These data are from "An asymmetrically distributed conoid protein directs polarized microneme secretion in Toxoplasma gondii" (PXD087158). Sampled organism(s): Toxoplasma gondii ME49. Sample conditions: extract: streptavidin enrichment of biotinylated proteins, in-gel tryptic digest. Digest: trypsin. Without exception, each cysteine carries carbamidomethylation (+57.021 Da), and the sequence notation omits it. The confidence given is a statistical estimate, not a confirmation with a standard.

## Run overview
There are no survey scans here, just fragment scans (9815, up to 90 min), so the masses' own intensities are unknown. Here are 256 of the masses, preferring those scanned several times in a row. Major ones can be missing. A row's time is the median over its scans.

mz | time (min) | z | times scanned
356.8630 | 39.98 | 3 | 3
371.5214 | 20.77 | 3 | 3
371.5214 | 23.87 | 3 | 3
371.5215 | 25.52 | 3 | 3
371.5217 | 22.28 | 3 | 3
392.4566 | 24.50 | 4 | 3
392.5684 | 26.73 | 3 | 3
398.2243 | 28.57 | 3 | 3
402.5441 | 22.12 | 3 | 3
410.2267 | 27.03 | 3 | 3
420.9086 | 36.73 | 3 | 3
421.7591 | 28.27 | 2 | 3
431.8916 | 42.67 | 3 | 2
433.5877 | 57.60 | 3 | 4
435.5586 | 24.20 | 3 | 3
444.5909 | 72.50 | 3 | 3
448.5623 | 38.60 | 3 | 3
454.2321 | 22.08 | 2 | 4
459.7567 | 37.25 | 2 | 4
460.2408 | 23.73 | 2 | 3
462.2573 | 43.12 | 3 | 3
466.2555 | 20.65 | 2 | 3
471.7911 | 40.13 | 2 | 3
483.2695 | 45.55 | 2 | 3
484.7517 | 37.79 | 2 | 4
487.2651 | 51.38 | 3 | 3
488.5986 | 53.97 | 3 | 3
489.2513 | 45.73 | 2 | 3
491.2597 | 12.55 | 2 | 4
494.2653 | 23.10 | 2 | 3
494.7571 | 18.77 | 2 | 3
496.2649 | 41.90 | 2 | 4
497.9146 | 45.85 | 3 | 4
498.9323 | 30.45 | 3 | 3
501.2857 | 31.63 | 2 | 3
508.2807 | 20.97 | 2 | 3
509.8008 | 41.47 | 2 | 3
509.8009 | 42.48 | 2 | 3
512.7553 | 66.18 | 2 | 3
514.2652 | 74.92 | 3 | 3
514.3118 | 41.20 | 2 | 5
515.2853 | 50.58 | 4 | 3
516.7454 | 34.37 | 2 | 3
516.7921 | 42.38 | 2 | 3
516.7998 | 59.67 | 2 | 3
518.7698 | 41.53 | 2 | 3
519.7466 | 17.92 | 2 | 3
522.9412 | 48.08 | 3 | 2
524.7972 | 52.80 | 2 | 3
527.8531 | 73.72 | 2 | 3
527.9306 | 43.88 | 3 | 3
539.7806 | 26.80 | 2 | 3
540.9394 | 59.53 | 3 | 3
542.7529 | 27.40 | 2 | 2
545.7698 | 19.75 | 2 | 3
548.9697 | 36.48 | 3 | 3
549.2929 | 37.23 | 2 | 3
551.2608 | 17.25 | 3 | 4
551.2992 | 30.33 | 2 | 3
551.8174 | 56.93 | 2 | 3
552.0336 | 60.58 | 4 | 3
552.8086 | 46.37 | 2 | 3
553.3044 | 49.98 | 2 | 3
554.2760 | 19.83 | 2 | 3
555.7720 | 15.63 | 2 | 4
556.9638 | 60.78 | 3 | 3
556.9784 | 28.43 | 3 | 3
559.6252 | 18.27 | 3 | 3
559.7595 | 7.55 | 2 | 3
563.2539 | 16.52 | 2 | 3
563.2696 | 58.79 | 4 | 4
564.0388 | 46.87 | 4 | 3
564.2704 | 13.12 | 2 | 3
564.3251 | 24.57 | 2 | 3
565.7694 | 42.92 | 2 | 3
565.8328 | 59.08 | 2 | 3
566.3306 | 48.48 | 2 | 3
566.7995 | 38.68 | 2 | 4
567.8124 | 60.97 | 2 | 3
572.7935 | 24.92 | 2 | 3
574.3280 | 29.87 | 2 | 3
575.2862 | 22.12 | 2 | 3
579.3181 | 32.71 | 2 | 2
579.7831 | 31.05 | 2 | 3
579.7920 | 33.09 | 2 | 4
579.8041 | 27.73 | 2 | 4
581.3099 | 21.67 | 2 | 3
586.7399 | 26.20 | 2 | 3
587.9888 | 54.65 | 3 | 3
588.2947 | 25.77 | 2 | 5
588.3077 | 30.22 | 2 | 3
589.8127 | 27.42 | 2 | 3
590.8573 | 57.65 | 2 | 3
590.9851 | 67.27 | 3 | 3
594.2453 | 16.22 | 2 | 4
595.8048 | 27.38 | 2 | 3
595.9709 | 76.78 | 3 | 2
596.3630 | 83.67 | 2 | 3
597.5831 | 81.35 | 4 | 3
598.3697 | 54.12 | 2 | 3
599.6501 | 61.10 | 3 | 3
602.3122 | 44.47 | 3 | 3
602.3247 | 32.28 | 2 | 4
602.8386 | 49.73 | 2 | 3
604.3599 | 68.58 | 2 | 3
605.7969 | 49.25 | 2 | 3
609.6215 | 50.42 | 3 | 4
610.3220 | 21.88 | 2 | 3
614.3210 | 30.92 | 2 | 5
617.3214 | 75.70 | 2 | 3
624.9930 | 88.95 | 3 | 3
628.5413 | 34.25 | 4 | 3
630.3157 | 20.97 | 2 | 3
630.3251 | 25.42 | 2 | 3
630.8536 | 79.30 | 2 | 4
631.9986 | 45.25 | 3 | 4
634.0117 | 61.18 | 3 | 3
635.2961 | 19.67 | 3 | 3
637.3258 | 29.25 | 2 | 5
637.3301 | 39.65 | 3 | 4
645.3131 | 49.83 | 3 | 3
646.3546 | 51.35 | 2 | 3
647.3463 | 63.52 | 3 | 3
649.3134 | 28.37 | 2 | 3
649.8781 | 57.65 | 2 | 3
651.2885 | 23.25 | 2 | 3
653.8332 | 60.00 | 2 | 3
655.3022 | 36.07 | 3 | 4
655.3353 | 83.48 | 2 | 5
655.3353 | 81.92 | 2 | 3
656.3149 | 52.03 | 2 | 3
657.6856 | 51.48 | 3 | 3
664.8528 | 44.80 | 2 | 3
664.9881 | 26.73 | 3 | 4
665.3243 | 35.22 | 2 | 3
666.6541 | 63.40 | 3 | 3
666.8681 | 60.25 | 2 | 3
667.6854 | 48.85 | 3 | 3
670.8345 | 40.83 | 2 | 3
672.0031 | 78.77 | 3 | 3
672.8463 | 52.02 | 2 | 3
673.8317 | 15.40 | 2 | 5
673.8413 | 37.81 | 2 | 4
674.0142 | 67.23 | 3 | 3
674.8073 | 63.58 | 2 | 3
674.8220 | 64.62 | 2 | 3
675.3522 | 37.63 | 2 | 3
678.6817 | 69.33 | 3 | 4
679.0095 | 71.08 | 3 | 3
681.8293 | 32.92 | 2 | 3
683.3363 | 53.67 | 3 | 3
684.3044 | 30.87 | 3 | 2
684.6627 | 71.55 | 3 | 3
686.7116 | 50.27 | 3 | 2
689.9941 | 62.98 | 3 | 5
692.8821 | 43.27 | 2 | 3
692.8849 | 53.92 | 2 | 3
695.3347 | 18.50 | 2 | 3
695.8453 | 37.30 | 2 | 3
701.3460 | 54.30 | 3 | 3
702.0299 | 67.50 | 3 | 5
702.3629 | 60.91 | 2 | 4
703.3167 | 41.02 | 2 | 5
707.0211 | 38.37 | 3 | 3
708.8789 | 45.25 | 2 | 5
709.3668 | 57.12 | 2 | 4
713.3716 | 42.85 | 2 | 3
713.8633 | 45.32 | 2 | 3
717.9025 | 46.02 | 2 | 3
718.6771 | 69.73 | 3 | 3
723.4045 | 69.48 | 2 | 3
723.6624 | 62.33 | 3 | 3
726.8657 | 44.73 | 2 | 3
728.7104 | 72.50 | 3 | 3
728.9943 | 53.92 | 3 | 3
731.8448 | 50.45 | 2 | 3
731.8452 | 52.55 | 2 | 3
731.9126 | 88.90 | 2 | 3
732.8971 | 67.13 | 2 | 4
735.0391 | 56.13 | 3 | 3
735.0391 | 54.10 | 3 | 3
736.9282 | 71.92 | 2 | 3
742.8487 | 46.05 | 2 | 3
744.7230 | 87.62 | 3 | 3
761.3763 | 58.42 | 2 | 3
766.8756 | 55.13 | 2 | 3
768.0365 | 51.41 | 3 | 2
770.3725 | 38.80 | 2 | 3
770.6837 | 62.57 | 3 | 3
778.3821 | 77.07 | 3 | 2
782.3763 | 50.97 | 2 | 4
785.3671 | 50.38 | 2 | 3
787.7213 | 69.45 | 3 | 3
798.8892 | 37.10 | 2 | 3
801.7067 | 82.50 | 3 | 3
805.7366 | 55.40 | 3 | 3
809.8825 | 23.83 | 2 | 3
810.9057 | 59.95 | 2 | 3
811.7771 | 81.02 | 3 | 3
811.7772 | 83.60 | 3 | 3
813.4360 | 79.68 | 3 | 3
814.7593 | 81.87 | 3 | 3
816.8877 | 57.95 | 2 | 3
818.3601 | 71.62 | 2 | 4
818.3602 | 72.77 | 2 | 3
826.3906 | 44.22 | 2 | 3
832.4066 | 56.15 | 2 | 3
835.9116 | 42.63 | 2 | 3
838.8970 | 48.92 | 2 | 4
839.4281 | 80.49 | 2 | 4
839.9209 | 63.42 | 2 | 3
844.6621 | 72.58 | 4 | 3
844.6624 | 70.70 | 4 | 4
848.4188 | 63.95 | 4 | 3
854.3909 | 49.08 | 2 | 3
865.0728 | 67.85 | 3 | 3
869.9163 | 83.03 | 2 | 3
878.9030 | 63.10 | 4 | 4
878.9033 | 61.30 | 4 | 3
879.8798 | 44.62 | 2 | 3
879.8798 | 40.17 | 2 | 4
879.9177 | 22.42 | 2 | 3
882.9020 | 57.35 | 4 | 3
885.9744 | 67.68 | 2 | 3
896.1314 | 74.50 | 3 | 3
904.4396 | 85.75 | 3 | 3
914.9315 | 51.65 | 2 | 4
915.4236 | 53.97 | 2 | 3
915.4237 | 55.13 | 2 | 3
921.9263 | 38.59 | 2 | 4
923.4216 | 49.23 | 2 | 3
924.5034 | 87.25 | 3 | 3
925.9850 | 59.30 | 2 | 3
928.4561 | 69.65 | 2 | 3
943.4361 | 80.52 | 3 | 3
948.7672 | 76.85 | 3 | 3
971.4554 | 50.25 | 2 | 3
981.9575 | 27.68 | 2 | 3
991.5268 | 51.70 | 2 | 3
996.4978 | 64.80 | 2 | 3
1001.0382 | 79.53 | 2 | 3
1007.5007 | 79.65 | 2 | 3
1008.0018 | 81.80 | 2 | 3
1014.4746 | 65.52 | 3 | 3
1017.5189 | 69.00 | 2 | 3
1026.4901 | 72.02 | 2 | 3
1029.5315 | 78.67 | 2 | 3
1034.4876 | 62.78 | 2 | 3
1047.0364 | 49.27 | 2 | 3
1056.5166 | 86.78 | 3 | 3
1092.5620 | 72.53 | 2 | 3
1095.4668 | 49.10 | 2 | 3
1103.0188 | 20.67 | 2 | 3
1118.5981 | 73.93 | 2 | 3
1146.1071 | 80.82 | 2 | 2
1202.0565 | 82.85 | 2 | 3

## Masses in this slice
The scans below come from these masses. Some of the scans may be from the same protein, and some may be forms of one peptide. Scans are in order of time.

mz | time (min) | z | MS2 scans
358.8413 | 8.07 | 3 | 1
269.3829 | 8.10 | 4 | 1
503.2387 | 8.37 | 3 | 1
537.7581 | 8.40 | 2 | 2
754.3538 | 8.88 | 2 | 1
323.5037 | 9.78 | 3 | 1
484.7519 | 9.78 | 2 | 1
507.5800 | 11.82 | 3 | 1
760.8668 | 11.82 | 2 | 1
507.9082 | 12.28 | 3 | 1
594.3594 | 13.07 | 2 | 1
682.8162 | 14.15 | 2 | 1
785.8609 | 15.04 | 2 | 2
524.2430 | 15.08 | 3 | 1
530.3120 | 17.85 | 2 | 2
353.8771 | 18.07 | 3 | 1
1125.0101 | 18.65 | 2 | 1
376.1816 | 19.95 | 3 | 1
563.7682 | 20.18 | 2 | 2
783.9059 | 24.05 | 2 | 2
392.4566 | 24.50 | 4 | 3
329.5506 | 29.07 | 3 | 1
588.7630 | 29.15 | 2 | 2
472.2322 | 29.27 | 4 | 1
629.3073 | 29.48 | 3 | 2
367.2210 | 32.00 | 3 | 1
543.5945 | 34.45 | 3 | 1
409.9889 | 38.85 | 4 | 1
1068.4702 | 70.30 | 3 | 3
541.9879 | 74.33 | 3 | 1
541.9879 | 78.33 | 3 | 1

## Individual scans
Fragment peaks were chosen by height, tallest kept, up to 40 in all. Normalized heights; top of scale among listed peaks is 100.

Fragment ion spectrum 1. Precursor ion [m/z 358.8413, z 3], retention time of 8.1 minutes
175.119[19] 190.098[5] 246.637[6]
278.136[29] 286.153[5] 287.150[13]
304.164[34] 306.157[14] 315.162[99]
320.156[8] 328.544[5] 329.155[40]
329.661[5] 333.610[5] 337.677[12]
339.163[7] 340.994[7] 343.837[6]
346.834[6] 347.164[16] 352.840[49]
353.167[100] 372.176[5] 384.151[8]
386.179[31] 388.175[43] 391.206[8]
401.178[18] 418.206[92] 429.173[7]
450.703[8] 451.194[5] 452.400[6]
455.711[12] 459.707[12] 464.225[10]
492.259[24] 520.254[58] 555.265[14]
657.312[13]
Best match: FRSEHNER
Confidence: 0.99
Source protein: Acetyl-CoA carboxylase ACC1 (TGRH88_000360, A0A7J6KFZ0)
Assignments: 353.17 (parent-NH3 3+), 418.21 (y3), 520.25 (b4), 352.84 (parent-H2O 3+), 329.16 (b5 2+), 304.16 (y2), 386.18 (b6 2+), 278.14 (y4 2+), 492.26 (a4), 175.12 (y1), 401.18 (y3-NH3), 555.27 (y4), 657.31 (b5), 287.15 (b2-NH3), 455.71 (y7-NH3 2+), 464.23 (y7 2+), 450.70 (b7 2+), 320.16 (b5-H2O 2+), 391.21 (b3), 286.15 (y2-H2O)

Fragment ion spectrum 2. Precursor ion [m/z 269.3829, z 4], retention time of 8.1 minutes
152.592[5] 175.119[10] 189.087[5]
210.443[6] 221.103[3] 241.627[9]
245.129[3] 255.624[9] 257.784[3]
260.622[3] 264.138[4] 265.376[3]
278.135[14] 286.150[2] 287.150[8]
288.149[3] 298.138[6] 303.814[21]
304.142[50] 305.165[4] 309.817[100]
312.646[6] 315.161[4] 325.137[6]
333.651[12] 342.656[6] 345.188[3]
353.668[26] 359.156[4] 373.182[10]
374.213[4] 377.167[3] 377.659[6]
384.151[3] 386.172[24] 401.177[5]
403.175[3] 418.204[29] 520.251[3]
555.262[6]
Same neutral mass as scan 1, at another charge and at about the same time. Recurring here: that scan's b4, y1, y3, y4 and y4 2+.
Best match: FRSEHNER
Confidence: 0.99
Source protein: Acetyl-CoA carboxylase ACC1 (TGRH88_000360, A0A7J6KFZ0)
Assignments: 309.82 (y7 3+), 418.20 (y3), 386.17 (y6 2+), 278.14 (y4 2+), 333.65 (y5-H2O 2+), 373.18 (int(RSE)), 175.12 (y1), 287.15 (b2-NH3), 555.26 (y4), 377.66 (y6-NH3 2+), 342.66 (y5 2+), 152.59 (b2 2+), 401.18 (y3-NH3), 257.78 (y6 3+), 520.25 (b4), 377.17 (y6-H2O 2+), 286.15 (y2-H2O)

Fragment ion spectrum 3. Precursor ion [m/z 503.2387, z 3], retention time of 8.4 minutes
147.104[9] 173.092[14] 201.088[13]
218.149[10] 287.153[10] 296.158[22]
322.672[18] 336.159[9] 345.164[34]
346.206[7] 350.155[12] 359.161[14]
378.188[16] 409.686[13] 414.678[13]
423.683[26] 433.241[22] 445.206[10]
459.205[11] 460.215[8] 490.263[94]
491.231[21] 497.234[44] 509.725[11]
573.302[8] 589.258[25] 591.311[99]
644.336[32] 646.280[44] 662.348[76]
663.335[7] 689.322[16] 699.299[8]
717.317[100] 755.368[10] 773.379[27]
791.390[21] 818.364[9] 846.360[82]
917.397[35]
Best match: SSREEGAEATGSQAK
Confidence: 0.99
Source protein: Acetyl-CoA carboxylase ACC1 (TGRH88_000360, A0A7J6KFZ0)
Assignments: 717.32 (b7), 591.31 (y6), 490.26 (y5), 846.36 (b8), 662.35 (y7), 497.23 (parent-H2O 3+), 646.28 (b6), 917.40 (b9), 644.34 (y7-H2O), 773.38 (y8-H2O), 423.68 (b8 2+), 589.26 (b5), 296.16 (y6 2+), 433.24 (y4), 791.39 (y8), 322.67 (y7-H2O 2+), 689.32 (a7), 359.16 (b7 2+), 173.09 (int(AT)), 201.09 (int(AE)), 414.68 (b8-H2O 2+), 350.16 (b7-H2O 2+), 509.73 (b10 2+), 459.21 (b9 2+), 218.15 (y2), 287.15 (y6-H2O 2+), 818.36 (a8), 699.30 (b7-H2O), 460.22 (b4), 573.30 (y6-H2O), 346.21 (y3)

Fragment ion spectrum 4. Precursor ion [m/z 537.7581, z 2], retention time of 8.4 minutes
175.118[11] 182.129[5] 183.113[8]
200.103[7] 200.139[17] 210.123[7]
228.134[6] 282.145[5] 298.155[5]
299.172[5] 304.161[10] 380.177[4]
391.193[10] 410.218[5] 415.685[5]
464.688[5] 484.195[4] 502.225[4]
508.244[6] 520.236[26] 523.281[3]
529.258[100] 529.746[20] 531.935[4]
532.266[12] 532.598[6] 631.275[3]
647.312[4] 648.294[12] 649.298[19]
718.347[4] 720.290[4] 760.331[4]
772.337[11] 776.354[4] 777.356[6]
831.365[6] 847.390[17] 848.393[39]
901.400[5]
Best match: QVAQQESER
Confidence: 0.90
Assignments: 520.24 (y4), 847.39 (y7), 200.14 (a2), 648.29 (y5), 175.12 (y1), 391.19 (y3), 304.16 (y2), 200.10 (int(AQ)), 210.12 (b2-H2O), 228.13 (b2), 415.69 (y7-NH3 2+), 299.17 (b3), 282.15 (b3-NH3), 776.35 (y6), 502.23 (y4-H2O)

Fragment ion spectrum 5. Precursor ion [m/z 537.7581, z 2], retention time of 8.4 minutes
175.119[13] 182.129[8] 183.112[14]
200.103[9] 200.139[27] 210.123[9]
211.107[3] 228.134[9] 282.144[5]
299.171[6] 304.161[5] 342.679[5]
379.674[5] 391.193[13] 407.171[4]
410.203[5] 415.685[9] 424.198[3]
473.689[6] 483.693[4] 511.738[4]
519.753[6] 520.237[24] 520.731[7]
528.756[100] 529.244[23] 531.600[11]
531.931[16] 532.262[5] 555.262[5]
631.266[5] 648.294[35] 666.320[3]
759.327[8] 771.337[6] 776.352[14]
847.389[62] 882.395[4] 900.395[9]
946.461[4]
The same precursor as scan 4 and at about the same time. Shared peaks include that scan's b3, y1, y2, y3, y4, y5, y6 and y7.
Best match: QVAQQESER
Confidence: 0.90
Also possible: FRSEHNER, probability 0.05
The evidence is split between these peptides.
Assignments (first sequence): 528.76 (parent-H2O 2+), 847.39 (y7), 648.29 (y5), 200.14 (a2), 520.24 (y4), 529.24 (parent-NH3 2+), 776.35 (y6), 391.19 (y3), 175.12 (y1), 415.69 (y7-NH3 2+), 200.10 (int(AQ)), 228.13 (b2), 210.12 (b2-H2O), 759.33 (y6-NH3), 299.17 (b3), 282.14 (b3-NH3), 379.67 (y6-H2O 2+), 304.16 (y2), 631.27 (y5-NH3), 410.20 (b4-NH3), 946.46 (y8), 882.40 (b8-H2O), 666.32 (b6-H2O), 424.20 (y7 2+), 211.11 (b2-NH3)

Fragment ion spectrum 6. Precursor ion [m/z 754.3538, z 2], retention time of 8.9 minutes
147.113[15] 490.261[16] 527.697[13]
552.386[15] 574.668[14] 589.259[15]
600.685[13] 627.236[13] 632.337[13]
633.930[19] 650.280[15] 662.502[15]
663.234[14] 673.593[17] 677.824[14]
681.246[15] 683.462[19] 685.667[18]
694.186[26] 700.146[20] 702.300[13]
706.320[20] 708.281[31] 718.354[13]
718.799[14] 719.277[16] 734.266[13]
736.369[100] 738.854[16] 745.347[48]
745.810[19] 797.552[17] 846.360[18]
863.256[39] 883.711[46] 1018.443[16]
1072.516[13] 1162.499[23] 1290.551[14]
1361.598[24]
Same neutral mass as scan 3, at another charge. Shared peaks include that scan's b5, b8 and y5.
Best match: SSREEGAEATGSQAK
Confidence: 0.90
Source protein: Acetyl-CoA carboxylase ACC1 (TGRH88_000360, A0A7J6KFZ0)
Assignments: 745.35 (parent-H2O 2+), 1361.60 (b14), 1162.50 (b12), 846.36 (b8), 1018.44 (b10), 490.26 (y5), 589.26 (b5), 147.11 (y1), 1290.55 (b13)

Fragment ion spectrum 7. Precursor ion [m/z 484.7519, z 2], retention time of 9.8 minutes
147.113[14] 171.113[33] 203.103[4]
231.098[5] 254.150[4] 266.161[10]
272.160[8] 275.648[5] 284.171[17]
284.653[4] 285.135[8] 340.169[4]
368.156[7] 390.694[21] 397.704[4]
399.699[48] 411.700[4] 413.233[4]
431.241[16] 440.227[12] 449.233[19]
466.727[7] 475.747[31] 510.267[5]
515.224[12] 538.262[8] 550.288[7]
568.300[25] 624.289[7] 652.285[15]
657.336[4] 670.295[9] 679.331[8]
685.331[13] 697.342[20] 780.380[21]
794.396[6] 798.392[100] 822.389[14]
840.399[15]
Best match: AVTEHFHK
Confidence: 0.99
Source protein: Acetyl-CoA carboxylase ACC1 (TGRH88_000360, A0A7J6KFZ0)
Assignments: 798.39 (y6), 399.70 (y6 2+), 171.11 (b2), 475.75 (parent-H2O 2+), 568.30 (y4), 780.38 (y6-H2O), 390.69 (y6-H2O 2+), 697.34 (y5), 449.23 (y7 2+), 284.17 (y2), 431.24 (y3), 822.39 (b7), 147.11 (y1), 685.33 (b6), 440.23 (y7-H2O 2+), 515.22 (int(TEHF)), 266.16 (y2-H2O), 538.26 (b5), 285.14 (int(HF)), 272.16 (b3), 679.33 (y5-H2O), 368.16 (int(TEH)), 550.29 (y4-H2O), 794.40 (a7), 231.10 (int(TE)), 510.27 (a5), 657.34 (a6), 254.15 (b3-H2O), 203.10 (int(TE-CO)), 340.17 (y5-H2O 2+), 284.65 (y4 2+), 411.70 (b7 2+)

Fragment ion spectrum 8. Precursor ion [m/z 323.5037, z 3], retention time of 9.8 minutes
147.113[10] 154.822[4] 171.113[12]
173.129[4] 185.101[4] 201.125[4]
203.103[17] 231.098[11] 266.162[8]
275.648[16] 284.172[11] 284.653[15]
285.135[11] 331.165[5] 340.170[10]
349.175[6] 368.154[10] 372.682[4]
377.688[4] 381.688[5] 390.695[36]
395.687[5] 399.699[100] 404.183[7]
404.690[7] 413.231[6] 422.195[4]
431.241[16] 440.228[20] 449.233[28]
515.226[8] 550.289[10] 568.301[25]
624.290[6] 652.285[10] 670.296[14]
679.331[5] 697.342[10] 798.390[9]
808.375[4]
Same neutral mass as scan 7, at another charge and at about the same time. Shared peaks include that scan's y2, y3, y4, y4 2+, y5, y6, y6 2+ and y7 2+.
Best match: AVTEHFHK
Confidence: 0.99
Source protein: Acetyl-CoA carboxylase ACC1 (TGRH88_000360, A0A7J6KFZ0)
Assignments: 399.70 (y6 2+), 390.70 (y6-H2O 2+), 449.23 (y7 2+), 568.30 (y4), 440.23 (y7-H2O 2+), 203.10 (int(TE-CO)), 431.24 (y3), 284.65 (y4 2+), 171.11 (b2), 231.10 (int(TE)), 284.17 (y2), 285.14 (int(HF)), 550.29 (y4-H2O), 368.15 (int(TEH)), 147.11 (y1), 697.34 (y5), 340.17 (y5-H2O 2+), 798.39 (y6), 266.16 (y2-H2O), 515.23 (int(TEHF)), 413.23 (y3-H2O), 349.18 (y5 2+), 679.33 (y5-H2O), 173.13 (int(VT-CO)), 422.20 (int(HFH)), 201.13 (int(VT))

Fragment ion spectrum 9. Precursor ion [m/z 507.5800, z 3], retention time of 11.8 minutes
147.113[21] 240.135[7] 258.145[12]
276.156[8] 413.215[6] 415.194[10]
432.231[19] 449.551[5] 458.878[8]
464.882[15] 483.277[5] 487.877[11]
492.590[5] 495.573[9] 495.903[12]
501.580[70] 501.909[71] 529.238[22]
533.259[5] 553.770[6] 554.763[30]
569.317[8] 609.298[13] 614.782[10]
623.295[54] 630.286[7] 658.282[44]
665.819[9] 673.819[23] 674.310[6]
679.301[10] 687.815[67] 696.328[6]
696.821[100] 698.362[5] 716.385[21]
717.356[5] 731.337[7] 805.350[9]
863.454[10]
Best match: REENEFFRHEK
Confidence: 0.99
Source protein: Acetyl-CoA carboxylase ACC1 (TGRH88_000360, A0A7J6KFZ0)
Assignments: 501.91 (parent-NH3 3+), 501.58 (parent-H2O 3+), 687.82 (b10 2+), 623.30 (b9 2+), 658.28 (b5), 554.76 (b8 2+), 529.24 (b4), 716.39 (y5), 147.11 (y1), 432.23 (y6 2+), 258.15 (y2-H2O), 863.45 (y6), 679.30 (b10-NH3 2+), 614.78 (b9-NH3 2+), 415.19 (b3), 805.35 (b6), 276.16 (y2), 569.32 (y4), 630.29 (a5), 674.31 (y10-NH3 2+), 413.22 (y3), 553.77 (y8 2+)

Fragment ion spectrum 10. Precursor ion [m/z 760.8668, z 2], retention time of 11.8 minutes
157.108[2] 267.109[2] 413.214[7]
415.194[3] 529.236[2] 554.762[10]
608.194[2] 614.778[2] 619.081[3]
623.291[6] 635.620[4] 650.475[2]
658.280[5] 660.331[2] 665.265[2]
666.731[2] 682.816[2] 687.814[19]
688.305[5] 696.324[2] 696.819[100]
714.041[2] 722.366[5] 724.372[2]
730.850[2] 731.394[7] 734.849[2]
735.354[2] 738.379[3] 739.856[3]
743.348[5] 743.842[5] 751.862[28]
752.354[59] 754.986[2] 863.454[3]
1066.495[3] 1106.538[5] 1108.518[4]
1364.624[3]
Same neutral mass as scan 9, at another charge and at about the same time. Recurring here: that scan's b3, b4, b5, b8 2+, b9 2+, b10 2+, y3 and y6.
Best match: REENEFFRHEK
Confidence: 0.99
Source protein: Acetyl-CoA carboxylase ACC1 (TGRH88_000360, A0A7J6KFZ0)
Assignments: 752.35 (parent-NH3 2+), 751.86 (parent-H2O 2+), 687.81 (b10 2+), 554.76 (b8 2+), 413.21 (y3), 623.29 (b9 2+), 1106.54 (y8), 658.28 (b5), 1108.52 (b8), 863.45 (y6), 415.19 (b3), 1364.62 (y10), 682.82 (y10 2+), 614.78 (b9-NH3 2+), 529.24 (b4), 267.11 (int(HE))

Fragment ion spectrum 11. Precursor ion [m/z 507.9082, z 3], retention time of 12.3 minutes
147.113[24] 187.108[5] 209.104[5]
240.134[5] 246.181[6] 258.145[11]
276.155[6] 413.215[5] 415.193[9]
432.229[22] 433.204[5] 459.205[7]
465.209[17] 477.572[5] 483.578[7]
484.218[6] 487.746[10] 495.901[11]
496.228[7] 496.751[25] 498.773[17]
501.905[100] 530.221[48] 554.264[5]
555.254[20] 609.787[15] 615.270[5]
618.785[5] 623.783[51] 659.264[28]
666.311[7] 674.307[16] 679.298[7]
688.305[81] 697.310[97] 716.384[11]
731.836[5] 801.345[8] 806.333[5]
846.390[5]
Compared with scan 10, the neutral mass is about 0.98 Da heavier. Recurring here: scan 10's b3 and y3. Shifted by that mass, divided by the ion's charge: scan 10's b4 to 530.22, b5 to 659.26, b8 2+ to 555.25, b9 2+ to 623.78, b10 2+ to 688.31.
Best match: REEN(deam)EFFRHEK
Confidence: 0.99
Source protein: Acetyl-CoA carboxylase ACC1 (TGRH88_000360, A0A7J6KFZ0)
Assignments: 501.91 (parent-H2O 3+), 688.31 (b10 2+), 623.78 (b9 2+), 530.22 (b4), 659.26 (b5), 496.75 (y7 2+), 147.11 (y1), 432.23 (y6 2+), 555.25 (b8 2+), 674.31 (y10-H2O 2+), 716.38 (y5), 258.15 (y2-H2O), 487.75 (y7-H2O 2+), 415.19 (b3), 679.30 (b10-H2O 2+), 276.16 (y2), 618.79 (y9 2+), 806.33 (b6), 615.27 (b9-NH3 2+), 413.22 (y3), 554.26 (y8 2+)

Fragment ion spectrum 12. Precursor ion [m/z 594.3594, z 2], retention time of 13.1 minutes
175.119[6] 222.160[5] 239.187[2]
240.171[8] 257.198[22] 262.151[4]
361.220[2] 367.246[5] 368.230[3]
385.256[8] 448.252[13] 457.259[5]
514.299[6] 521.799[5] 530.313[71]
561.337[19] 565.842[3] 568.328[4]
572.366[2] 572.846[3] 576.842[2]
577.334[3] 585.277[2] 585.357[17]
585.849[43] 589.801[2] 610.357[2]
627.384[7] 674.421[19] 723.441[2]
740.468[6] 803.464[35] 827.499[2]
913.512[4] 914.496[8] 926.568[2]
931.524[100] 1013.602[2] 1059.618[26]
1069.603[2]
Best match: KKQELLSVSR
Confidence: 0.99
Source protein: Acetyl-CoA carboxylase ACC1 (TGRH88_000360, A0A7J6KFZ0)
Assignments: 931.52 (y8), 530.31 (y9 2+), 585.85 (parent-NH3 2+), 803.46 (y7), 1059.62 (y9), 257.20 (b2), 674.42 (y6), 561.34 (y5), 585.36 (parent-H2O 2+), 448.25 (y4), 240.17 (b2-NH3), 385.26 (b3), 914.50 (y8-NH3), 627.38 (b5), 740.47 (b6), 175.12 (y1), 514.30 (b4), 457.26 (y8-H2O 2+), 367.25 (b3-H2O), 521.80 (y9-NH3 2+), 913.51 (y8-H2O), 262.15 (y2), 368.23 (b3-NH3), 926.57 (b8), 239.19 (b2-H2O), 723.44 (b6-NH3), 1013.60 (b9), 361.22 (y3), 610.36 (b5-NH3), 827.50 (b7)

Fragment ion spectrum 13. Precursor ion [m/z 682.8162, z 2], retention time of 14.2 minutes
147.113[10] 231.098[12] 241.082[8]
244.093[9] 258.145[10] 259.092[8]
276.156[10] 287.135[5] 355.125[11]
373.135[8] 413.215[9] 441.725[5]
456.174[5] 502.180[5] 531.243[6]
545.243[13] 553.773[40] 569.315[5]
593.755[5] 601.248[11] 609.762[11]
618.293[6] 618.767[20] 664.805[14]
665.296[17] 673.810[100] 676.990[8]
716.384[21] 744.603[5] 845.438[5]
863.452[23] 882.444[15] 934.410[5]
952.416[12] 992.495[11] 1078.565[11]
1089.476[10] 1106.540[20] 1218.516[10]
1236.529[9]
Relative to scan 9, this peptide measures about 156.10 Da lighter. Shared peaks include scan 9's y1, y2, y3, y4, y5, y6 and y8 2+. Moved by the same mass, divided by the ion's charge: scan 9's b3 to 259.09 (b2 here), b4 to 373.14 (b3 here), b5 to 502.18 (b4 here), b9 2+ to 545.24 (b8 2+ here), b10 2+ to 609.76 (b9 2+ here).
Best match: EENEFFRHEK
Confidence: 0.99
Source protein: Acetyl-CoA carboxylase ACC1 (TGRH88_000360, A0A7J6KFZ0)
Assignments: 673.81 (parent-H2O 2+), 553.77 (y8 2+), 863.45 (y6), 716.38 (y5), 1106.54 (y8), 545.24 (b8 2+), 952.42 (b7), 231.10 (a2), 601.25 (b9-NH3 2+), 609.76 (b9 2+), 992.50 (y7), 355.13 (b3-H2O), 276.16 (y2), 1218.52 (b9), 147.11 (y1), 258.15 (y2-H2O), 1089.48 (b8), 244.09 (int(EN)), 413.22 (y3), 241.08 (b2-H2O), 259.09 (b2), 373.14 (b3), 618.29 (y9 2+), 934.41 (b7-H2O), 502.18 (b4), 569.32 (y4), 845.44 (y6-H2O)

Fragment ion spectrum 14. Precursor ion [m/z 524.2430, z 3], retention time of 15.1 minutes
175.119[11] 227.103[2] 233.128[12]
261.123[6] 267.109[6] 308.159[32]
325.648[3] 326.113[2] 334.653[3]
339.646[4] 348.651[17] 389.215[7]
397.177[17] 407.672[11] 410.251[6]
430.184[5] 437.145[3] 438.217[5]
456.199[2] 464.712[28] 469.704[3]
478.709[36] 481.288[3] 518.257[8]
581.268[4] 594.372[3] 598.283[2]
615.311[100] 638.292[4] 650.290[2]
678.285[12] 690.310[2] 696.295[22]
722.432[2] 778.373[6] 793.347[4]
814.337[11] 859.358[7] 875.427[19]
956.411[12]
Best match: HEKDADPYPEVDR
Confidence: 0.99
Source protein: Acetyl-CoA carboxylase ACC1 (TGRH88_000360, A0A7J6KFZ0)
Assignments: 615.31 (y5), 478.71 (b8 2+), 308.16 (y5 2+), 696.30 (b6), 875.43 (y7), 348.65 (b6 2+), 397.18 (b7 2+), 233.13 (int(PY-CO)), 678.29 (b6-H2O), 956.41 (b8), 175.12 (y1), 518.26 (y4), 389.22 (y3), 261.12 (int(PY)), 778.37 (y6), 267.11 (b2), 438.22 (y7 2+), 581.27 (b5), 793.35 (b7), 339.65 (b6-H2O 2+), 469.70 (b8-H2O 2+), 598.28 (y5-NH3), 227.10 (int(PE))

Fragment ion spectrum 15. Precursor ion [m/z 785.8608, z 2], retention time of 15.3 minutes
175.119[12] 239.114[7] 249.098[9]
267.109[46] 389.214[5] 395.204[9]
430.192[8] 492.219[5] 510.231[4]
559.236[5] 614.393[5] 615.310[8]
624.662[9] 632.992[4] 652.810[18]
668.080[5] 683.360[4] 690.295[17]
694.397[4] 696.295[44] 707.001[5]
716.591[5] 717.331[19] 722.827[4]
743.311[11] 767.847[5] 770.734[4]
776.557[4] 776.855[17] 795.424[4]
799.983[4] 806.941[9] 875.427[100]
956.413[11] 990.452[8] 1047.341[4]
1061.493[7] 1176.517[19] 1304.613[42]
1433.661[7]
The same neutral mass as scan 14, in a different charge state and at about the same time. Shared peaks include that scan's b2, b6, b8, y1, y3, y5 and y7.
Best match: HEKDADPYPEVDR
Confidence: 0.99
Source protein: Acetyl-CoA carboxylase ACC1 (TGRH88_000360, A0A7J6KFZ0)
Assignments: 875.43 (y7), 267.11 (b2), 696.30 (b6), 1304.61 (y11), 717.33 (y12 2+), 1176.52 (y10), 652.81 (y11 2+), 776.86 (parent-H2O 2+), 690.30 (b12-NH3 2+), 175.12 (y1), 956.41 (b8), 395.20 (b3), 249.10 (b2-H2O), 430.19 (int(KDAD)), 615.31 (y5), 990.45 (y8), 1433.66 (y12), 1061.49 (y9), 239.11 (a2), 389.21 (y3), 492.22 (b4-H2O), 510.23 (b4)

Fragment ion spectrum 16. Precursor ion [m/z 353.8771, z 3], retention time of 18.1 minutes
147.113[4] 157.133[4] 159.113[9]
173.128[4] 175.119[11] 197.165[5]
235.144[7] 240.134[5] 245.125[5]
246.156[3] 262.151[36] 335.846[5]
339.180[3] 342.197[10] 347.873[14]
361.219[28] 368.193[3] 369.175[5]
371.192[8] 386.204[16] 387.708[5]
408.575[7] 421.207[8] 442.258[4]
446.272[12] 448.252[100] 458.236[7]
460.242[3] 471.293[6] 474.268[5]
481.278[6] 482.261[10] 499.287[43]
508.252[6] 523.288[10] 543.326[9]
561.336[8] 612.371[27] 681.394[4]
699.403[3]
Against scan 12, this peptide measures about 128.09 Da lighter. Recurring here: that scan's y1, y2, y3, y4 and y5. Moved by the same mass: that scan's b4 to 386.20 (b3 here), b5 to 499.29 (b4 here), b6 to 612.37 (b5 here), b7 to 699.40 (b6 here).
Best match: KQELLSVSR
Confidence: 0.99
Source protein: Acetyl-CoA carboxylase ACC1 (TGRH88_000360, A0A7J6KFZ0)
Assignments: 448.25 (y4), 499.29 (b4), 262.15 (y2), 361.22 (y3), 612.37 (b5), 386.20 (b3), 347.87 (parent-H2O 3+), 175.12 (y1), 482.26 (b4-NH3), 543.33 (y5-H2O), 371.19 (int(QEL)), 561.34 (y5), 481.28 (b4-H2O), 471.29 (a4), 245.13 (y2-NH3), 369.18 (b3-NH3), 240.13 (b2-NH3), 681.39 (b6-H2O), 368.19 (b3-H2O), 699.40 (b6)

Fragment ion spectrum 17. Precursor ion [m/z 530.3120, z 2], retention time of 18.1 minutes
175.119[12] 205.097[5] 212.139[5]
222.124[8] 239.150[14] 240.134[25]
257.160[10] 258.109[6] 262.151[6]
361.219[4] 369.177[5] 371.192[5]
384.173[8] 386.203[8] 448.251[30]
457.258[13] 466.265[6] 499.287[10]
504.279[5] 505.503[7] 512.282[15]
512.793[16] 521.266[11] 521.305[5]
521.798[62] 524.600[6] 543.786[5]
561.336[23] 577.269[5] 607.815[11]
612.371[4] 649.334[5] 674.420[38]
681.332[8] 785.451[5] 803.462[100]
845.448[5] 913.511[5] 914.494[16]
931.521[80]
The same neutral mass as scan 16, in a different charge state and at about the same time. Recurring here: scan 16's b3, b4, b5, y1, y2, y3, y4 and y5.
Best match: KQELLSVSR
Confidence: 0.99
Source protein: Acetyl-CoA carboxylase ACC1 (TGRH88_000360, A0A7J6KFZ0)
Assignments: 803.46 (y7), 931.52 (y8), 521.80 (parent-NH3 2+), 674.42 (y6), 448.25 (y4), 240.13 (b2-NH3), 561.34 (y5), 914.49 (y8-NH3), 239.15 (b2-H2O), 457.26 (y8-H2O 2+), 175.12 (y1), 257.16 (b2), 499.29 (b4), 386.20 (b3), 262.15 (y2), 466.27 (y8 2+), 258.11 (int(QE)), 371.19 (int(QEL)), 785.45 (y7-H2O), 521.31 (parent-H2O 2+), 369.18 (b3-NH3), 913.51 (y8-H2O), 361.22 (y3), 612.37 (b5)

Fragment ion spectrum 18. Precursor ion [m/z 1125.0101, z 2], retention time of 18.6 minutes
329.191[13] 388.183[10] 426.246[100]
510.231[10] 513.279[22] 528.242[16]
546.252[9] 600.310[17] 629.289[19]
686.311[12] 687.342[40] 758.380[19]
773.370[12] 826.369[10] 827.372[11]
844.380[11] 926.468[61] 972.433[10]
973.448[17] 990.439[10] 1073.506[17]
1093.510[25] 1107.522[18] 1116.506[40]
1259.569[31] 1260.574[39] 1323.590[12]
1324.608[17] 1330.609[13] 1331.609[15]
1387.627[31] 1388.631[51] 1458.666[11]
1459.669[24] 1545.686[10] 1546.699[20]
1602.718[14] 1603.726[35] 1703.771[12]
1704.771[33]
Best match: GTQTSATGSAGAGEM(ox)PAASSSPPGR
Confidence: 0.99
Source protein: Acetyl-CoA carboxylase ACC1 (TGRH88_000360, A0A7J6KFZ0)
Assignments: 426.25 (y4), 926.47 (y10), 1388.63 (y15 iso1), 687.34 (y7), 1116.51 (parent-NH3 2+), 1260.57 (y13 iso1), 1387.63 (y15), 1259.57 (y13), 513.28 (y5), 629.29 (b7-H2O), 758.38 (y8), 600.31 (y6), 1073.51 (y11), 528.24 (b6-H2O), 1331.61 (y14 iso1), 1602.72 (y18), 1330.61 (y14), 329.19 (y3), 686.31 (b8-H2O), 1703.77 (y19), 844.38 (b10-H2O), 1458.67 (y16), 972.43 (b12-H2O), 1545.69 (y17), 388.18 (b4), 546.25 (b6)

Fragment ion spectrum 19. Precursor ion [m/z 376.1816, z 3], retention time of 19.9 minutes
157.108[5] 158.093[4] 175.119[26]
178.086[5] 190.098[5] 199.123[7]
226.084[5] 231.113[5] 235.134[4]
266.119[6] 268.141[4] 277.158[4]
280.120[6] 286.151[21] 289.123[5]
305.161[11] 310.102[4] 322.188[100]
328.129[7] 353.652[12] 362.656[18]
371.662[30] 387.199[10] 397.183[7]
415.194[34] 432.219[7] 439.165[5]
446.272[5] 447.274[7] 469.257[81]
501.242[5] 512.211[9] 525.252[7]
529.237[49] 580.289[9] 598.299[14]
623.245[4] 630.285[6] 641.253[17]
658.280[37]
Against scan 9, the neutral mass is about 394.20 Da lighter. Shared peaks include that scan's b3, b4 and b5. Shifted by that mass, divided by the ion's charge: that scan's y4 to 175.12 (y1 here), y5 to 322.19 (y2 here), y6 to 469.26 (y3 here), y6 2+ to 235.13 (y3 2+ here).
Best match: REENEFFR
Confidence: 0.99
Source protein: Acetyl-CoA carboxylase ACC1 (TGRH88_000360, A0A7J6KFZ0)
Assignments: 322.19 (y2), 469.26 (y3), 529.24 (b4), 658.28 (b5), 415.19 (b3), 175.12 (y1), 286.15 (b2), 641.25 (b5-NH3), 598.30 (y4), 305.16 (y2-NH3), 387.20 (a3), 580.29 (y4-H2O), 512.21 (b4-NH3), 397.18 (b3-H2O), 630.29 (a5), 501.24 (a4), 157.11 (y1-H2O), 235.13 (y3 2+), 268.14 (b2-H2O), 158.09 (y1-NH3)

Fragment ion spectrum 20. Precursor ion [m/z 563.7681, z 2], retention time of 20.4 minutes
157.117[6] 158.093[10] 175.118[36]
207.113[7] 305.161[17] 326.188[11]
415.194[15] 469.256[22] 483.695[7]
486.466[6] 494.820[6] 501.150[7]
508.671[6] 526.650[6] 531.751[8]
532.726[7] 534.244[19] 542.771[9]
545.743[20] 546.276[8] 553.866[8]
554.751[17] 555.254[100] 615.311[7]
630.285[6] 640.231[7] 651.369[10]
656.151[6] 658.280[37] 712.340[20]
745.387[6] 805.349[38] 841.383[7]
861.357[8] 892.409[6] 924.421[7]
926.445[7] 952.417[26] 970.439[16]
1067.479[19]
Same neutral mass as scan 19, at another charge and at about the same time. Shared peaks include that scan's b3, b5, y1 and y3.
Best match: REENEFFR
Confidence: 0.99
Source protein: Acetyl-CoA carboxylase ACC1 (TGRH88_000360, A0A7J6KFZ0)
Assignments: 555.25 (parent-NH3 2+), 805.35 (b6), 658.28 (b5), 175.12 (y1), 952.42 (b7), 469.26 (y3), 712.34 (y5), 305.16 (y2-NH3), 415.19 (b3), 158.09 (y1-NH3), 924.42 (a7), 841.38 (y6), 630.29 (a5)

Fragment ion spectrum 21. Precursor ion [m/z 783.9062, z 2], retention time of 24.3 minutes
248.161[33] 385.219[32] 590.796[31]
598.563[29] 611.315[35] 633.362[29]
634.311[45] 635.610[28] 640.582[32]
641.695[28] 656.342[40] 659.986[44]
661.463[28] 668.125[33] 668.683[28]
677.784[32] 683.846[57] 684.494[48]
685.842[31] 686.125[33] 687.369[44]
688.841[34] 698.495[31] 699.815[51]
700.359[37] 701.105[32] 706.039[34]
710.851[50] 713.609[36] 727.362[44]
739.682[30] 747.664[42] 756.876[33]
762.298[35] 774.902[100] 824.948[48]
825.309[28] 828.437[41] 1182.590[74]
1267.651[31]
Best match: LSVSSHQGSWLHTK
Confidence: 0.99
Source protein: Acetyl-CoA carboxylase ACC1 (TGRH88_000360, A0A7J6KFZ0)
Assignments: 774.90 (parent-H2O 2+), 1182.59 (b11), 683.85 (y12 2+), 710.85 (b13 2+), 634.31 (y11 2+), 727.36 (y13 2+), 828.44 (y7), 611.32 (b6), 248.16 (y2), 385.22 (y3), 590.80 (y10 2+)

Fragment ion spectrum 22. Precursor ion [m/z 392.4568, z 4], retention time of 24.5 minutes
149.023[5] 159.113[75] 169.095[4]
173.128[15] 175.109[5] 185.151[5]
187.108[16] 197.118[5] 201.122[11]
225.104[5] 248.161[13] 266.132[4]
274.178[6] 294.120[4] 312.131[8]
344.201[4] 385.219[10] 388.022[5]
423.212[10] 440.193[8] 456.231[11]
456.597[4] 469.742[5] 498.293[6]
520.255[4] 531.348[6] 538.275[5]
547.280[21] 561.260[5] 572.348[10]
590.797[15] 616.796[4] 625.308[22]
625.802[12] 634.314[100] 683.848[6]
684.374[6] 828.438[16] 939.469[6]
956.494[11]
The same neutral mass as scan 21, in a different charge state and at about the same time. The peaks in common include scan 21's y2, y3, y7, y10 2+, y11 2+ and y12 2+.
Best match: LSVSSHQGSWLHTK
Confidence: 0.99
Source protein: Acetyl-CoA carboxylase ACC1 (TGRH88_000360, A0A7J6KFZ0)
Assignments: 634.31 (y11 2+), 159.11 (int(SV-CO)), 625.31 (y11-H2O 2+), 547.28 (y9 2+), 828.44 (y7), 187.11 (int(SV)), 590.80 (y10 2+), 173.13 (a2), 248.16 (y2), 625.80 (y11-NH3 2+), 201.12 (b2), 956.49 (y8), 456.23 (y12 3+), 385.22 (y3), 423.21 (y11 3+), 312.13 (int(SSH)), 684.37 (y5), 683.85 (y12 2+), 939.47 (y8-NH3), 538.28 (y9-H2O 2+), 469.74 (y8-H2O 2+), 294.12 (int(SSH-H2O))

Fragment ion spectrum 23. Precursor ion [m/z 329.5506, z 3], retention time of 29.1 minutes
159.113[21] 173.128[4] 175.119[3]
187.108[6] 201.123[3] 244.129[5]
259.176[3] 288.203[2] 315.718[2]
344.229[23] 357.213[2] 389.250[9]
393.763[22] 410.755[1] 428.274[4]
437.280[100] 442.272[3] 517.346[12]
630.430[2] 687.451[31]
Best match: ISVGLKTLR
Confidence: 0.99
Source protein: Acetyl-CoA carboxylase ACC1 (TGRH88_000360, A0A7J6KFZ0)
Assignments: 437.28 (y8 2+), 687.45 (y6), 344.23 (y6 2+), 393.76 (y7 2+), 159.11 (int(SV-CO)), 517.35 (y4), 389.25 (y3), 187.11 (int(SV)), 244.13 (int(SVG)), 428.27 (y8-H2O 2+), 173.13 (a2), 201.12 (b2), 259.18 (y4 2+), 175.12 (y1), 630.43 (y5), 315.72 (y5 2+), 357.21 (b4), 288.20 (y2)

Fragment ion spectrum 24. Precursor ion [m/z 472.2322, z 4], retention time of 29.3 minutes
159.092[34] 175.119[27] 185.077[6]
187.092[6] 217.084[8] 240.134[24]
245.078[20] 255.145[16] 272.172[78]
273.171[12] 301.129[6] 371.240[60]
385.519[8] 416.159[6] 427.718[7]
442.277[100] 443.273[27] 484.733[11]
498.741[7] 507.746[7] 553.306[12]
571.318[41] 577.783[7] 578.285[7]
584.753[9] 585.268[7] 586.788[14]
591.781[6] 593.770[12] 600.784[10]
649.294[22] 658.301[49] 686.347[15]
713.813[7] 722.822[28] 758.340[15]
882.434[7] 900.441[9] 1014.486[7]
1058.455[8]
Best match: EKGEKDGGVGGWDEAVPR
Confidence: 0.90
Source protein: Acetyl-CoA carboxylase ACC1 (TGRH88_000360, A0A7J6KFZ0)
Assignments: 442.28 (y4), 272.17 (y2), 371.24 (y3), 658.30 (b13 2+), 571.32 (y5), 159.09 (immonium W), 722.82 (b14 2+), 175.12 (y1), 240.13 (b2-H2O), 649.29 (b13-H2O 2+), 245.08 (int(DE)), 255.15 (y2-NH3), 758.34 (b15 2+), 686.35 (y6), 553.31 (y5-H2O), 484.73 (y9-H2O 2+), 600.78 (b12 2+), 900.44 (b9), 217.08 (int(DE-CO)), 507.75 (b11 2+), 1014.49 (b11), 498.74 (b11-H2O 2+), 713.81 (b14-H2O 2+), 882.43 (b9-H2O), 416.16 (int(GGWD)), 301.13 (int(GGW)), 591.78 (b12-H2O 2+)

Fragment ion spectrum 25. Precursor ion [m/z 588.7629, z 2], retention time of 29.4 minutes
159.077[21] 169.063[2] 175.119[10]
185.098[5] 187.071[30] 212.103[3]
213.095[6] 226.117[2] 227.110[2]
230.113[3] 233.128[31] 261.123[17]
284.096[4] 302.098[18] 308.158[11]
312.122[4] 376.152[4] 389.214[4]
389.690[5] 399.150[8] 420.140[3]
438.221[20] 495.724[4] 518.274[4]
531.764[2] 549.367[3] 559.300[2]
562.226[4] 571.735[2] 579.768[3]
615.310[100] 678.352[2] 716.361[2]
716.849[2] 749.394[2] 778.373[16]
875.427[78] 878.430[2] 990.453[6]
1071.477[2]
Compared with scan 15, the neutral mass is about 394.20 Da lighter. Shared peaks include scan 15's y1, y3, y5, y7 and y8. Moved by the same mass: that scan's b6 to 302.10 (b3 here).
Best match: DADPYPEVDR
Confidence: 0.99
Source protein: Acetyl-CoA carboxylase ACC1 (TGRH88_000360, A0A7J6KFZ0)
Assignments: 615.31 (y5), 875.43 (y7), 233.13 (int(PY-CO)), 187.07 (b2), 159.08 (a2), 438.22 (y7 2+), 302.10 (b3), 261.12 (int(PY)), 778.37 (y6), 308.16 (y5 2+), 175.12 (y1), 399.15 (b4), 990.45 (y8), 389.69 (y6 2+), 389.21 (y3), 495.72 (y8 2+), 376.15 (int(DPY)), 169.06 (b2-H2O)

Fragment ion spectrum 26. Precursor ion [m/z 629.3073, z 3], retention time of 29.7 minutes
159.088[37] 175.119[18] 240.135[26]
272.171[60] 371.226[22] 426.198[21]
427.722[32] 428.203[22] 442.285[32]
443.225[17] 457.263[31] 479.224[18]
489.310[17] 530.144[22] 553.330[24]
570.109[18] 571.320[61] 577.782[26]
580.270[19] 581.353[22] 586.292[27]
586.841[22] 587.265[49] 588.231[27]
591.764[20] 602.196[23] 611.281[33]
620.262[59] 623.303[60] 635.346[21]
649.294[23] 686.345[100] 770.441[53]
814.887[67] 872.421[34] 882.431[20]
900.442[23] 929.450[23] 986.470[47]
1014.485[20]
Same neutral mass as scan 24, in a different charge state and at about the same time. Recurring here: scan 24's b9, b11, y1, y2, y5 and y6.
Best match: EKGEKDGGVGGWDEAVPR
Confidence: 0.99
Source protein: Acetyl-CoA carboxylase ACC1 (TGRH88_000360, A0A7J6KFZ0)
Assignments: 686.35 (y6), 814.89 (y16 2+), 571.32 (y5), 623.30 (parent-H2O 3+), 272.17 (y2), 986.47 (y9), 872.42 (y7), 586.29 (y17 3+), 240.14 (b2-H2O), 929.45 (y8), 649.29 (b13-H2O 2+), 900.44 (b9), 428.20 (y7-NH3 2+), 426.20 (b4-H2O), 882.43 (b9-H2O), 1014.49 (b11), 175.12 (y1)

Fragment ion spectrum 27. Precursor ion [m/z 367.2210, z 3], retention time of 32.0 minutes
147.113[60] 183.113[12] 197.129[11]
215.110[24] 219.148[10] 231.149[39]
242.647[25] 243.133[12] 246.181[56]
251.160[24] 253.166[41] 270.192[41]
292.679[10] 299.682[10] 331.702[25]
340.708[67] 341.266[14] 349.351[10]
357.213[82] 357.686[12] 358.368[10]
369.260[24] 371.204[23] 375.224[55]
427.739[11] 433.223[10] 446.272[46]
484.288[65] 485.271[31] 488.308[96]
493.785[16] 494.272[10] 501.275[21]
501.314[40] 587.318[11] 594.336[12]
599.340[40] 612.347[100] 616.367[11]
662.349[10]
Best match: LRVDQIEVK
Confidence: 0.99
Source protein: Acetyl-CoA carboxylase ACC1 (TGRH88_000360, A0A7J6KFZ0)
Assignments: 612.35 (b5), 488.31 (y4), 357.21 (y3-H2O), 484.29 (b4), 147.11 (y1), 246.18 (y2), 375.22 (y3), 270.19 (b2), 253.17 (b2-NH3), 599.34 (y5-NH3), 485.27 (y8-NH3 2+), 242.65 (b4 2+), 369.26 (b3), 371.20 (int(RVD)), 493.79 (y8 2+), 341.27 (a3), 357.69 (y6-NH3 2+), 243.13 (int(IE)), 594.34 (b5-H2O), 616.37 (y5), 427.74 (b7 2+), 299.68 (y5-H2O 2+)

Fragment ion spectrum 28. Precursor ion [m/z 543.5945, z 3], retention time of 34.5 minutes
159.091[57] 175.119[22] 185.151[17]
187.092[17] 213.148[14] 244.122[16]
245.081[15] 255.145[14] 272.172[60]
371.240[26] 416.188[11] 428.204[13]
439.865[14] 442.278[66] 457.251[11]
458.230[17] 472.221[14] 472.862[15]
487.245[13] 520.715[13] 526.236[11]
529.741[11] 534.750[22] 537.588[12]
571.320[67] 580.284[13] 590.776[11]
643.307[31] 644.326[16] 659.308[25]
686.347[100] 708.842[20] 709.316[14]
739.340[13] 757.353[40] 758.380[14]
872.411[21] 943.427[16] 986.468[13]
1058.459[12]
Against scan 24, this peptide measures about 257.14 Da lighter. The peaks in common include that scan's y1, y2, y3, y4, y5 and y6. Moved by the same mass, divided by the ion's charge: that scan's b9 to 643.31 (b7 here), b11 to 757.35 (b9 here), b12 2+ to 472.22 (b10 2+ here).
Best match: GEKDGGVGGWDEAVPR
Confidence: 0.99
Source protein: Acetyl-CoA carboxylase ACC1 (TGRH88_000360, A0A7J6KFZ0)
Assignments: 686.35 (y6), 571.32 (y5), 442.28 (y4), 272.17 (y2), 159.09 (immonium W), 757.35 (b9), 643.31 (b7), 371.24 (y3), 175.12 (y1), 943.43 (b10), 472.22 (b10 2+), 255.15 (y2-NH3), 739.34 (b9-H2O), 986.47 (y9), 428.20 (y7-NH3 2+), 537.59 (parent-H2O 3+), 1058.46 (b11)

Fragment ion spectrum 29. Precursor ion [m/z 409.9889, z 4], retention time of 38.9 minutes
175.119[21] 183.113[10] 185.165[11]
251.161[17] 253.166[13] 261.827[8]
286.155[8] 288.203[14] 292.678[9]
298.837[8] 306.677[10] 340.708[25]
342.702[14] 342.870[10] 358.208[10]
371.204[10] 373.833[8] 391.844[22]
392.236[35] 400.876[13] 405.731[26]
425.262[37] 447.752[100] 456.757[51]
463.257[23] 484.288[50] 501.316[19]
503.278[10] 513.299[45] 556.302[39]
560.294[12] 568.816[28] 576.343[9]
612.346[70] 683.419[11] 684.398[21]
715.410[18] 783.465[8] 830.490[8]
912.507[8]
Compared with scan 27, this peptide measures about 537.29 Da heavier. Recurring here: scan 27's b4 and b5. Shifted by that mass: that scan's y1 to 684.40 (y5 here), y2 to 783.47 (y6 here), y3 to 912.51 (y7 here).
Best match: LRVDQIEVKMHLR
Confidence: 0.99
Source protein: Acetyl-CoA carboxylase ACC1 (TGRH88_000360, A0A7J6KFZ0)
Assignments: 447.75 (y7-H2O 2+), 612.35 (b5), 456.76 (y7 2+), 484.29 (b4), 513.30 (y8 2+), 556.30 (y4), 425.26 (y3), 392.24 (y6 2+), 568.82 (y9-NH3 2+), 405.73 (parent-NH3 4+), 175.12 (y1), 684.40 (y5), 288.20 (y2), 342.70 (y5 2+), 253.17 (b2-NH3), 371.20 (int(RVD)), 306.68 (b5 2+), 783.47 (y6), 261.83 (y6 3+), 912.51 (y7)

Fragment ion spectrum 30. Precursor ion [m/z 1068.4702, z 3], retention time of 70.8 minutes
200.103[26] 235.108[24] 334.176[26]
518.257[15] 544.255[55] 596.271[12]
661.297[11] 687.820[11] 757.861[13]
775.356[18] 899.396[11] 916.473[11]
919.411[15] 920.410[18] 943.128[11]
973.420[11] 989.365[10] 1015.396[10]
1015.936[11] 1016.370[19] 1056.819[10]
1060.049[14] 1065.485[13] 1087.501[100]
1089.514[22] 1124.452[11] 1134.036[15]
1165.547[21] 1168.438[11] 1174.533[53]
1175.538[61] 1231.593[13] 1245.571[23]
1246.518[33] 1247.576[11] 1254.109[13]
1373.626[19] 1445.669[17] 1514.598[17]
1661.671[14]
Best match: SFVFDEGEETDAEGFVAQASPAGSGAEGADGAK
Confidence: 0.90
Source protein: Acetyl-CoA carboxylase ACC1 (TGRH88_000360, A0A7J6KFZ0)
Assignments: 1087.50 (y13), 1175.54 (y14 iso1), 544.26 (y13 2+), 1174.53 (y14), 200.10 (int(AQ)), 334.18 (b3), 235.11 (b2), 1245.57 (y15), 1373.63 (y16), 775.36 (y9), 919.41 (y11), 518.26 (y6), 596.27 (b5), 973.42 (y12-NH3)

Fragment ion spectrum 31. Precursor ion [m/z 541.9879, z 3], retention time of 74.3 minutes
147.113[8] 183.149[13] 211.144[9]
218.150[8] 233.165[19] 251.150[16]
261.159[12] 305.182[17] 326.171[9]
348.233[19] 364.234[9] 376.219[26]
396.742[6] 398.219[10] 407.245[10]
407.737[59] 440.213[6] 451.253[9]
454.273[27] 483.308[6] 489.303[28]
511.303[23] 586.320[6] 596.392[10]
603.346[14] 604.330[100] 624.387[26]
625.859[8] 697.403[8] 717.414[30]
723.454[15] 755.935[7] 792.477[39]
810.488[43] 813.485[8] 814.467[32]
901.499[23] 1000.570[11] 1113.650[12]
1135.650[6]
Best match: LFLHIVSPLN(deam)LASAK
Confidence: 0.95
Source protein: Acetyl-CoA carboxylase ACC1 (TGRH88_000360, A0A7J6KFZ0)
Assignments: 604.33 (y6), 407.74 (y8 2+), 810.49 (b7), 792.48 (b7-H2O), 814.47 (y8), 717.41 (y7), 489.30 (y5), 454.27 (b8 2+), 624.39 (b5), 376.22 (y4), 901.50 (y9), 511.30 (b4), 233.17 (a2), 305.18 (y3), 251.15 (int(LH)), 723.45 (b6), 183.15 (int(PL-CO)), 261.16 (b2), 1113.65 (y11), 1000.57 (y10), 398.22 (int(FLH)), 596.39 (a5), 326.17 (int(PLN(deam))), 364.23 (int(LHI)), 451.25 (y9 2+), 211.14 (int(PL)), 147.11 (y1), 625.86 (y12 2+), 218.15 (y2), 755.94 (y14 2+), 483.31 (a4), 1135.65 (b10), 396.74 (b7-H2O 2+), 586.32 (y6-H2O)

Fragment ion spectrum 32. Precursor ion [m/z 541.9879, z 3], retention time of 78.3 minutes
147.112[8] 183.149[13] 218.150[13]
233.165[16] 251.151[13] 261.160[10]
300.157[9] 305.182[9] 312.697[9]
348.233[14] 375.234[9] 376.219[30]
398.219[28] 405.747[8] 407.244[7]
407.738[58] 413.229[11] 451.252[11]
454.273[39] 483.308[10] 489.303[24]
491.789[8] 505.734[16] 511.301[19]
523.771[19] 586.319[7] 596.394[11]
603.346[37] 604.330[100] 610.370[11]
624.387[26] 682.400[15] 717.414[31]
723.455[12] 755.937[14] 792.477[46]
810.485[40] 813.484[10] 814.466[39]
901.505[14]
Same precursor as scan 31, but 4 min later. Recurring here: scan 31's y5, y6, y7, y8, y8 2+, y9, y9 2+ and y14 2+.
Best match: LFLHIVSPLN(deam)LASAK
Confidence: 0.95
Source protein: Acetyl-CoA carboxylase ACC1 (TGRH88_000360, A0A7J6KFZ0)
Assignments: 604.33 (y6), 407.74 (y8 2+), 792.48 (b7-H2O), 810.49 (b7), 454.27 (b8 2+), 814.47 (y8), 717.41 (y7), 376.22 (y4), 398.22 (int(FLH)), 624.39 (b5), 489.30 (y5), 511.30 (b4), 233.17 (a2), 682.40 (y13 2+), 755.94 (y14 2+), 901.51 (y9), 218.15 (y2), 251.15 (int(LH)), 723.46 (b6), 451.25 (y9 2+), 596.39 (a5), 261.16 (b2), 483.31 (a4), 312.70 (b5 2+), 300.16 (int(N(deam)LA)), 305.18 (y3), 147.11 (y1), 405.75 (b7 2+), 586.32 (y6-H2O)

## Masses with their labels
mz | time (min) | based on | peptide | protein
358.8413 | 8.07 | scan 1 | FRSEHNER | Acetyl-CoA carboxylase ACC1 (A0A7J6KFZ0)
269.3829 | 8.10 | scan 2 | FRSEHNER | Acetyl-CoA carboxylase ACC1 (A0A7J6KFZ0)
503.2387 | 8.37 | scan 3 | SSREEGAEATGSQAK | Acetyl-CoA carboxylase ACC1 (A0A7J6KFZ0)
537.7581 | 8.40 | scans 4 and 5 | QVAQQESER | -
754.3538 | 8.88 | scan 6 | SSREEGAEATGSQAK | Acetyl-CoA carboxylase ACC1 (A0A7J6KFZ0)
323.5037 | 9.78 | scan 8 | AVTEHFHK | Acetyl-CoA carboxylase ACC1 (A0A7J6KFZ0)
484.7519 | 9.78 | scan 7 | AVTEHFHK | Acetyl-CoA carboxylase ACC1 (A0A7J6KFZ0)
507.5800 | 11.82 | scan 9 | REENEFFRHEK | Acetyl-CoA carboxylase ACC1 (A0A7J6KFZ0)
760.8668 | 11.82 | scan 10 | REENEFFRHEK | Acetyl-CoA carboxylase ACC1 (A0A7J6KFZ0)
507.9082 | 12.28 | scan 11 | REEN(deam)EFFRHEK | Acetyl-CoA carboxylase ACC1 (A0A7J6KFZ0)
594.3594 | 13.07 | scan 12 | KKQELLSVSR | Acetyl-CoA carboxylase ACC1 (A0A7J6KFZ0)
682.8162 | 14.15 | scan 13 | EENEFFRHEK | Acetyl-CoA carboxylase ACC1 (A0A7J6KFZ0)
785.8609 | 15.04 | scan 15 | HEKDADPYPEVDR | Acetyl-CoA carboxylase ACC1 (A0A7J6KFZ0)
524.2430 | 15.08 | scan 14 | HEKDADPYPEVDR | Acetyl-CoA carboxylase ACC1 (A0A7J6KFZ0)
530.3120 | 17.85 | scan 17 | KQELLSVSR | Acetyl-CoA carboxylase ACC1 (A0A7J6KFZ0)
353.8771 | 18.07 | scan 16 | KQELLSVSR | Acetyl-CoA carboxylase ACC1 (A0A7J6KFZ0)
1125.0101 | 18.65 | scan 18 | GTQTSATGSAGAGEM(ox)PAASSSPPGR | Acetyl-CoA carboxylase ACC1 (A0A7J6KFZ0)
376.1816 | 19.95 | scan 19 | REENEFFR | Acetyl-CoA carboxylase ACC1 (A0A7J6KFZ0)
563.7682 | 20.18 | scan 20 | REENEFFR | Acetyl-CoA carboxylase ACC1 (A0A7J6KFZ0)
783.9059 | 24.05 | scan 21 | LSVSSHQGSWLHTK | Acetyl-CoA carboxylase ACC1 (A0A7J6KFZ0)
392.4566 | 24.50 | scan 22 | LSVSSHQGSWLHTK | Acetyl-CoA carboxylase ACC1 (A0A7J6KFZ0)
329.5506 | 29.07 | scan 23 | ISVGLKTLR | Acetyl-CoA carboxylase ACC1 (A0A7J6KFZ0)
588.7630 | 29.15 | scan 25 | DADPYPEVDR | Acetyl-CoA carboxylase ACC1 (A0A7J6KFZ0)
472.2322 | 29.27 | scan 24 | EKGEKDGGVGGWDEAVPR | Acetyl-CoA carboxylase ACC1 (A0A7J6KFZ0)
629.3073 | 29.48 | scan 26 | EKGEKDGGVGGWDEAVPR | Acetyl-CoA carboxylase ACC1 (A0A7J6KFZ0)
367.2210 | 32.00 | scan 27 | LRVDQIEVK | Acetyl-CoA carboxylase ACC1 (A0A7J6KFZ0)
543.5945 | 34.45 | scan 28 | GEKDGGVGGWDEAVPR | Acetyl-CoA carboxylase ACC1 (A0A7J6KFZ0)
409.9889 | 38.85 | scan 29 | LRVDQIEVKMHLR | Acetyl-CoA carboxylase ACC1 (A0A7J6KFZ0)
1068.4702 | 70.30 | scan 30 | SFVFDEGEETDAEGFVAQASPAGSGAEGADGAK | Acetyl-CoA carboxylase ACC1 (A0A7J6KFZ0)
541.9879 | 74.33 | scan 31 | LFLHIVSPLN(deam)LASAK | Acetyl-CoA carboxylase ACC1 (A0A7J6KFZ0)
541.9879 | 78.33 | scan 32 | LFLHIVSPLN(deam)LASAK | Acetyl-CoA carboxylase ACC1 (A0A7J6KFZ0)

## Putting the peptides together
- Scans 1, 2, 3, 6, 7, 8, 9, 10, 11, 12, 13, 14, 15, 16, 17, 18, 19, 20, 21, 22, 23, 24, 25, 26, 27, 28, 29, 30, 31 and 32: 19 peptides of Acetyl-CoA carboxylase ACC1 (TGRH88_000360, A0A7J6KFZ0). These scans cover residues 1603-1625, 1630-1637, 1641-1653, 1665-1679, 1689-1702, 1720-1752, 1784-1817, 1824-1854 and 1891-1908 of its 2600 residues.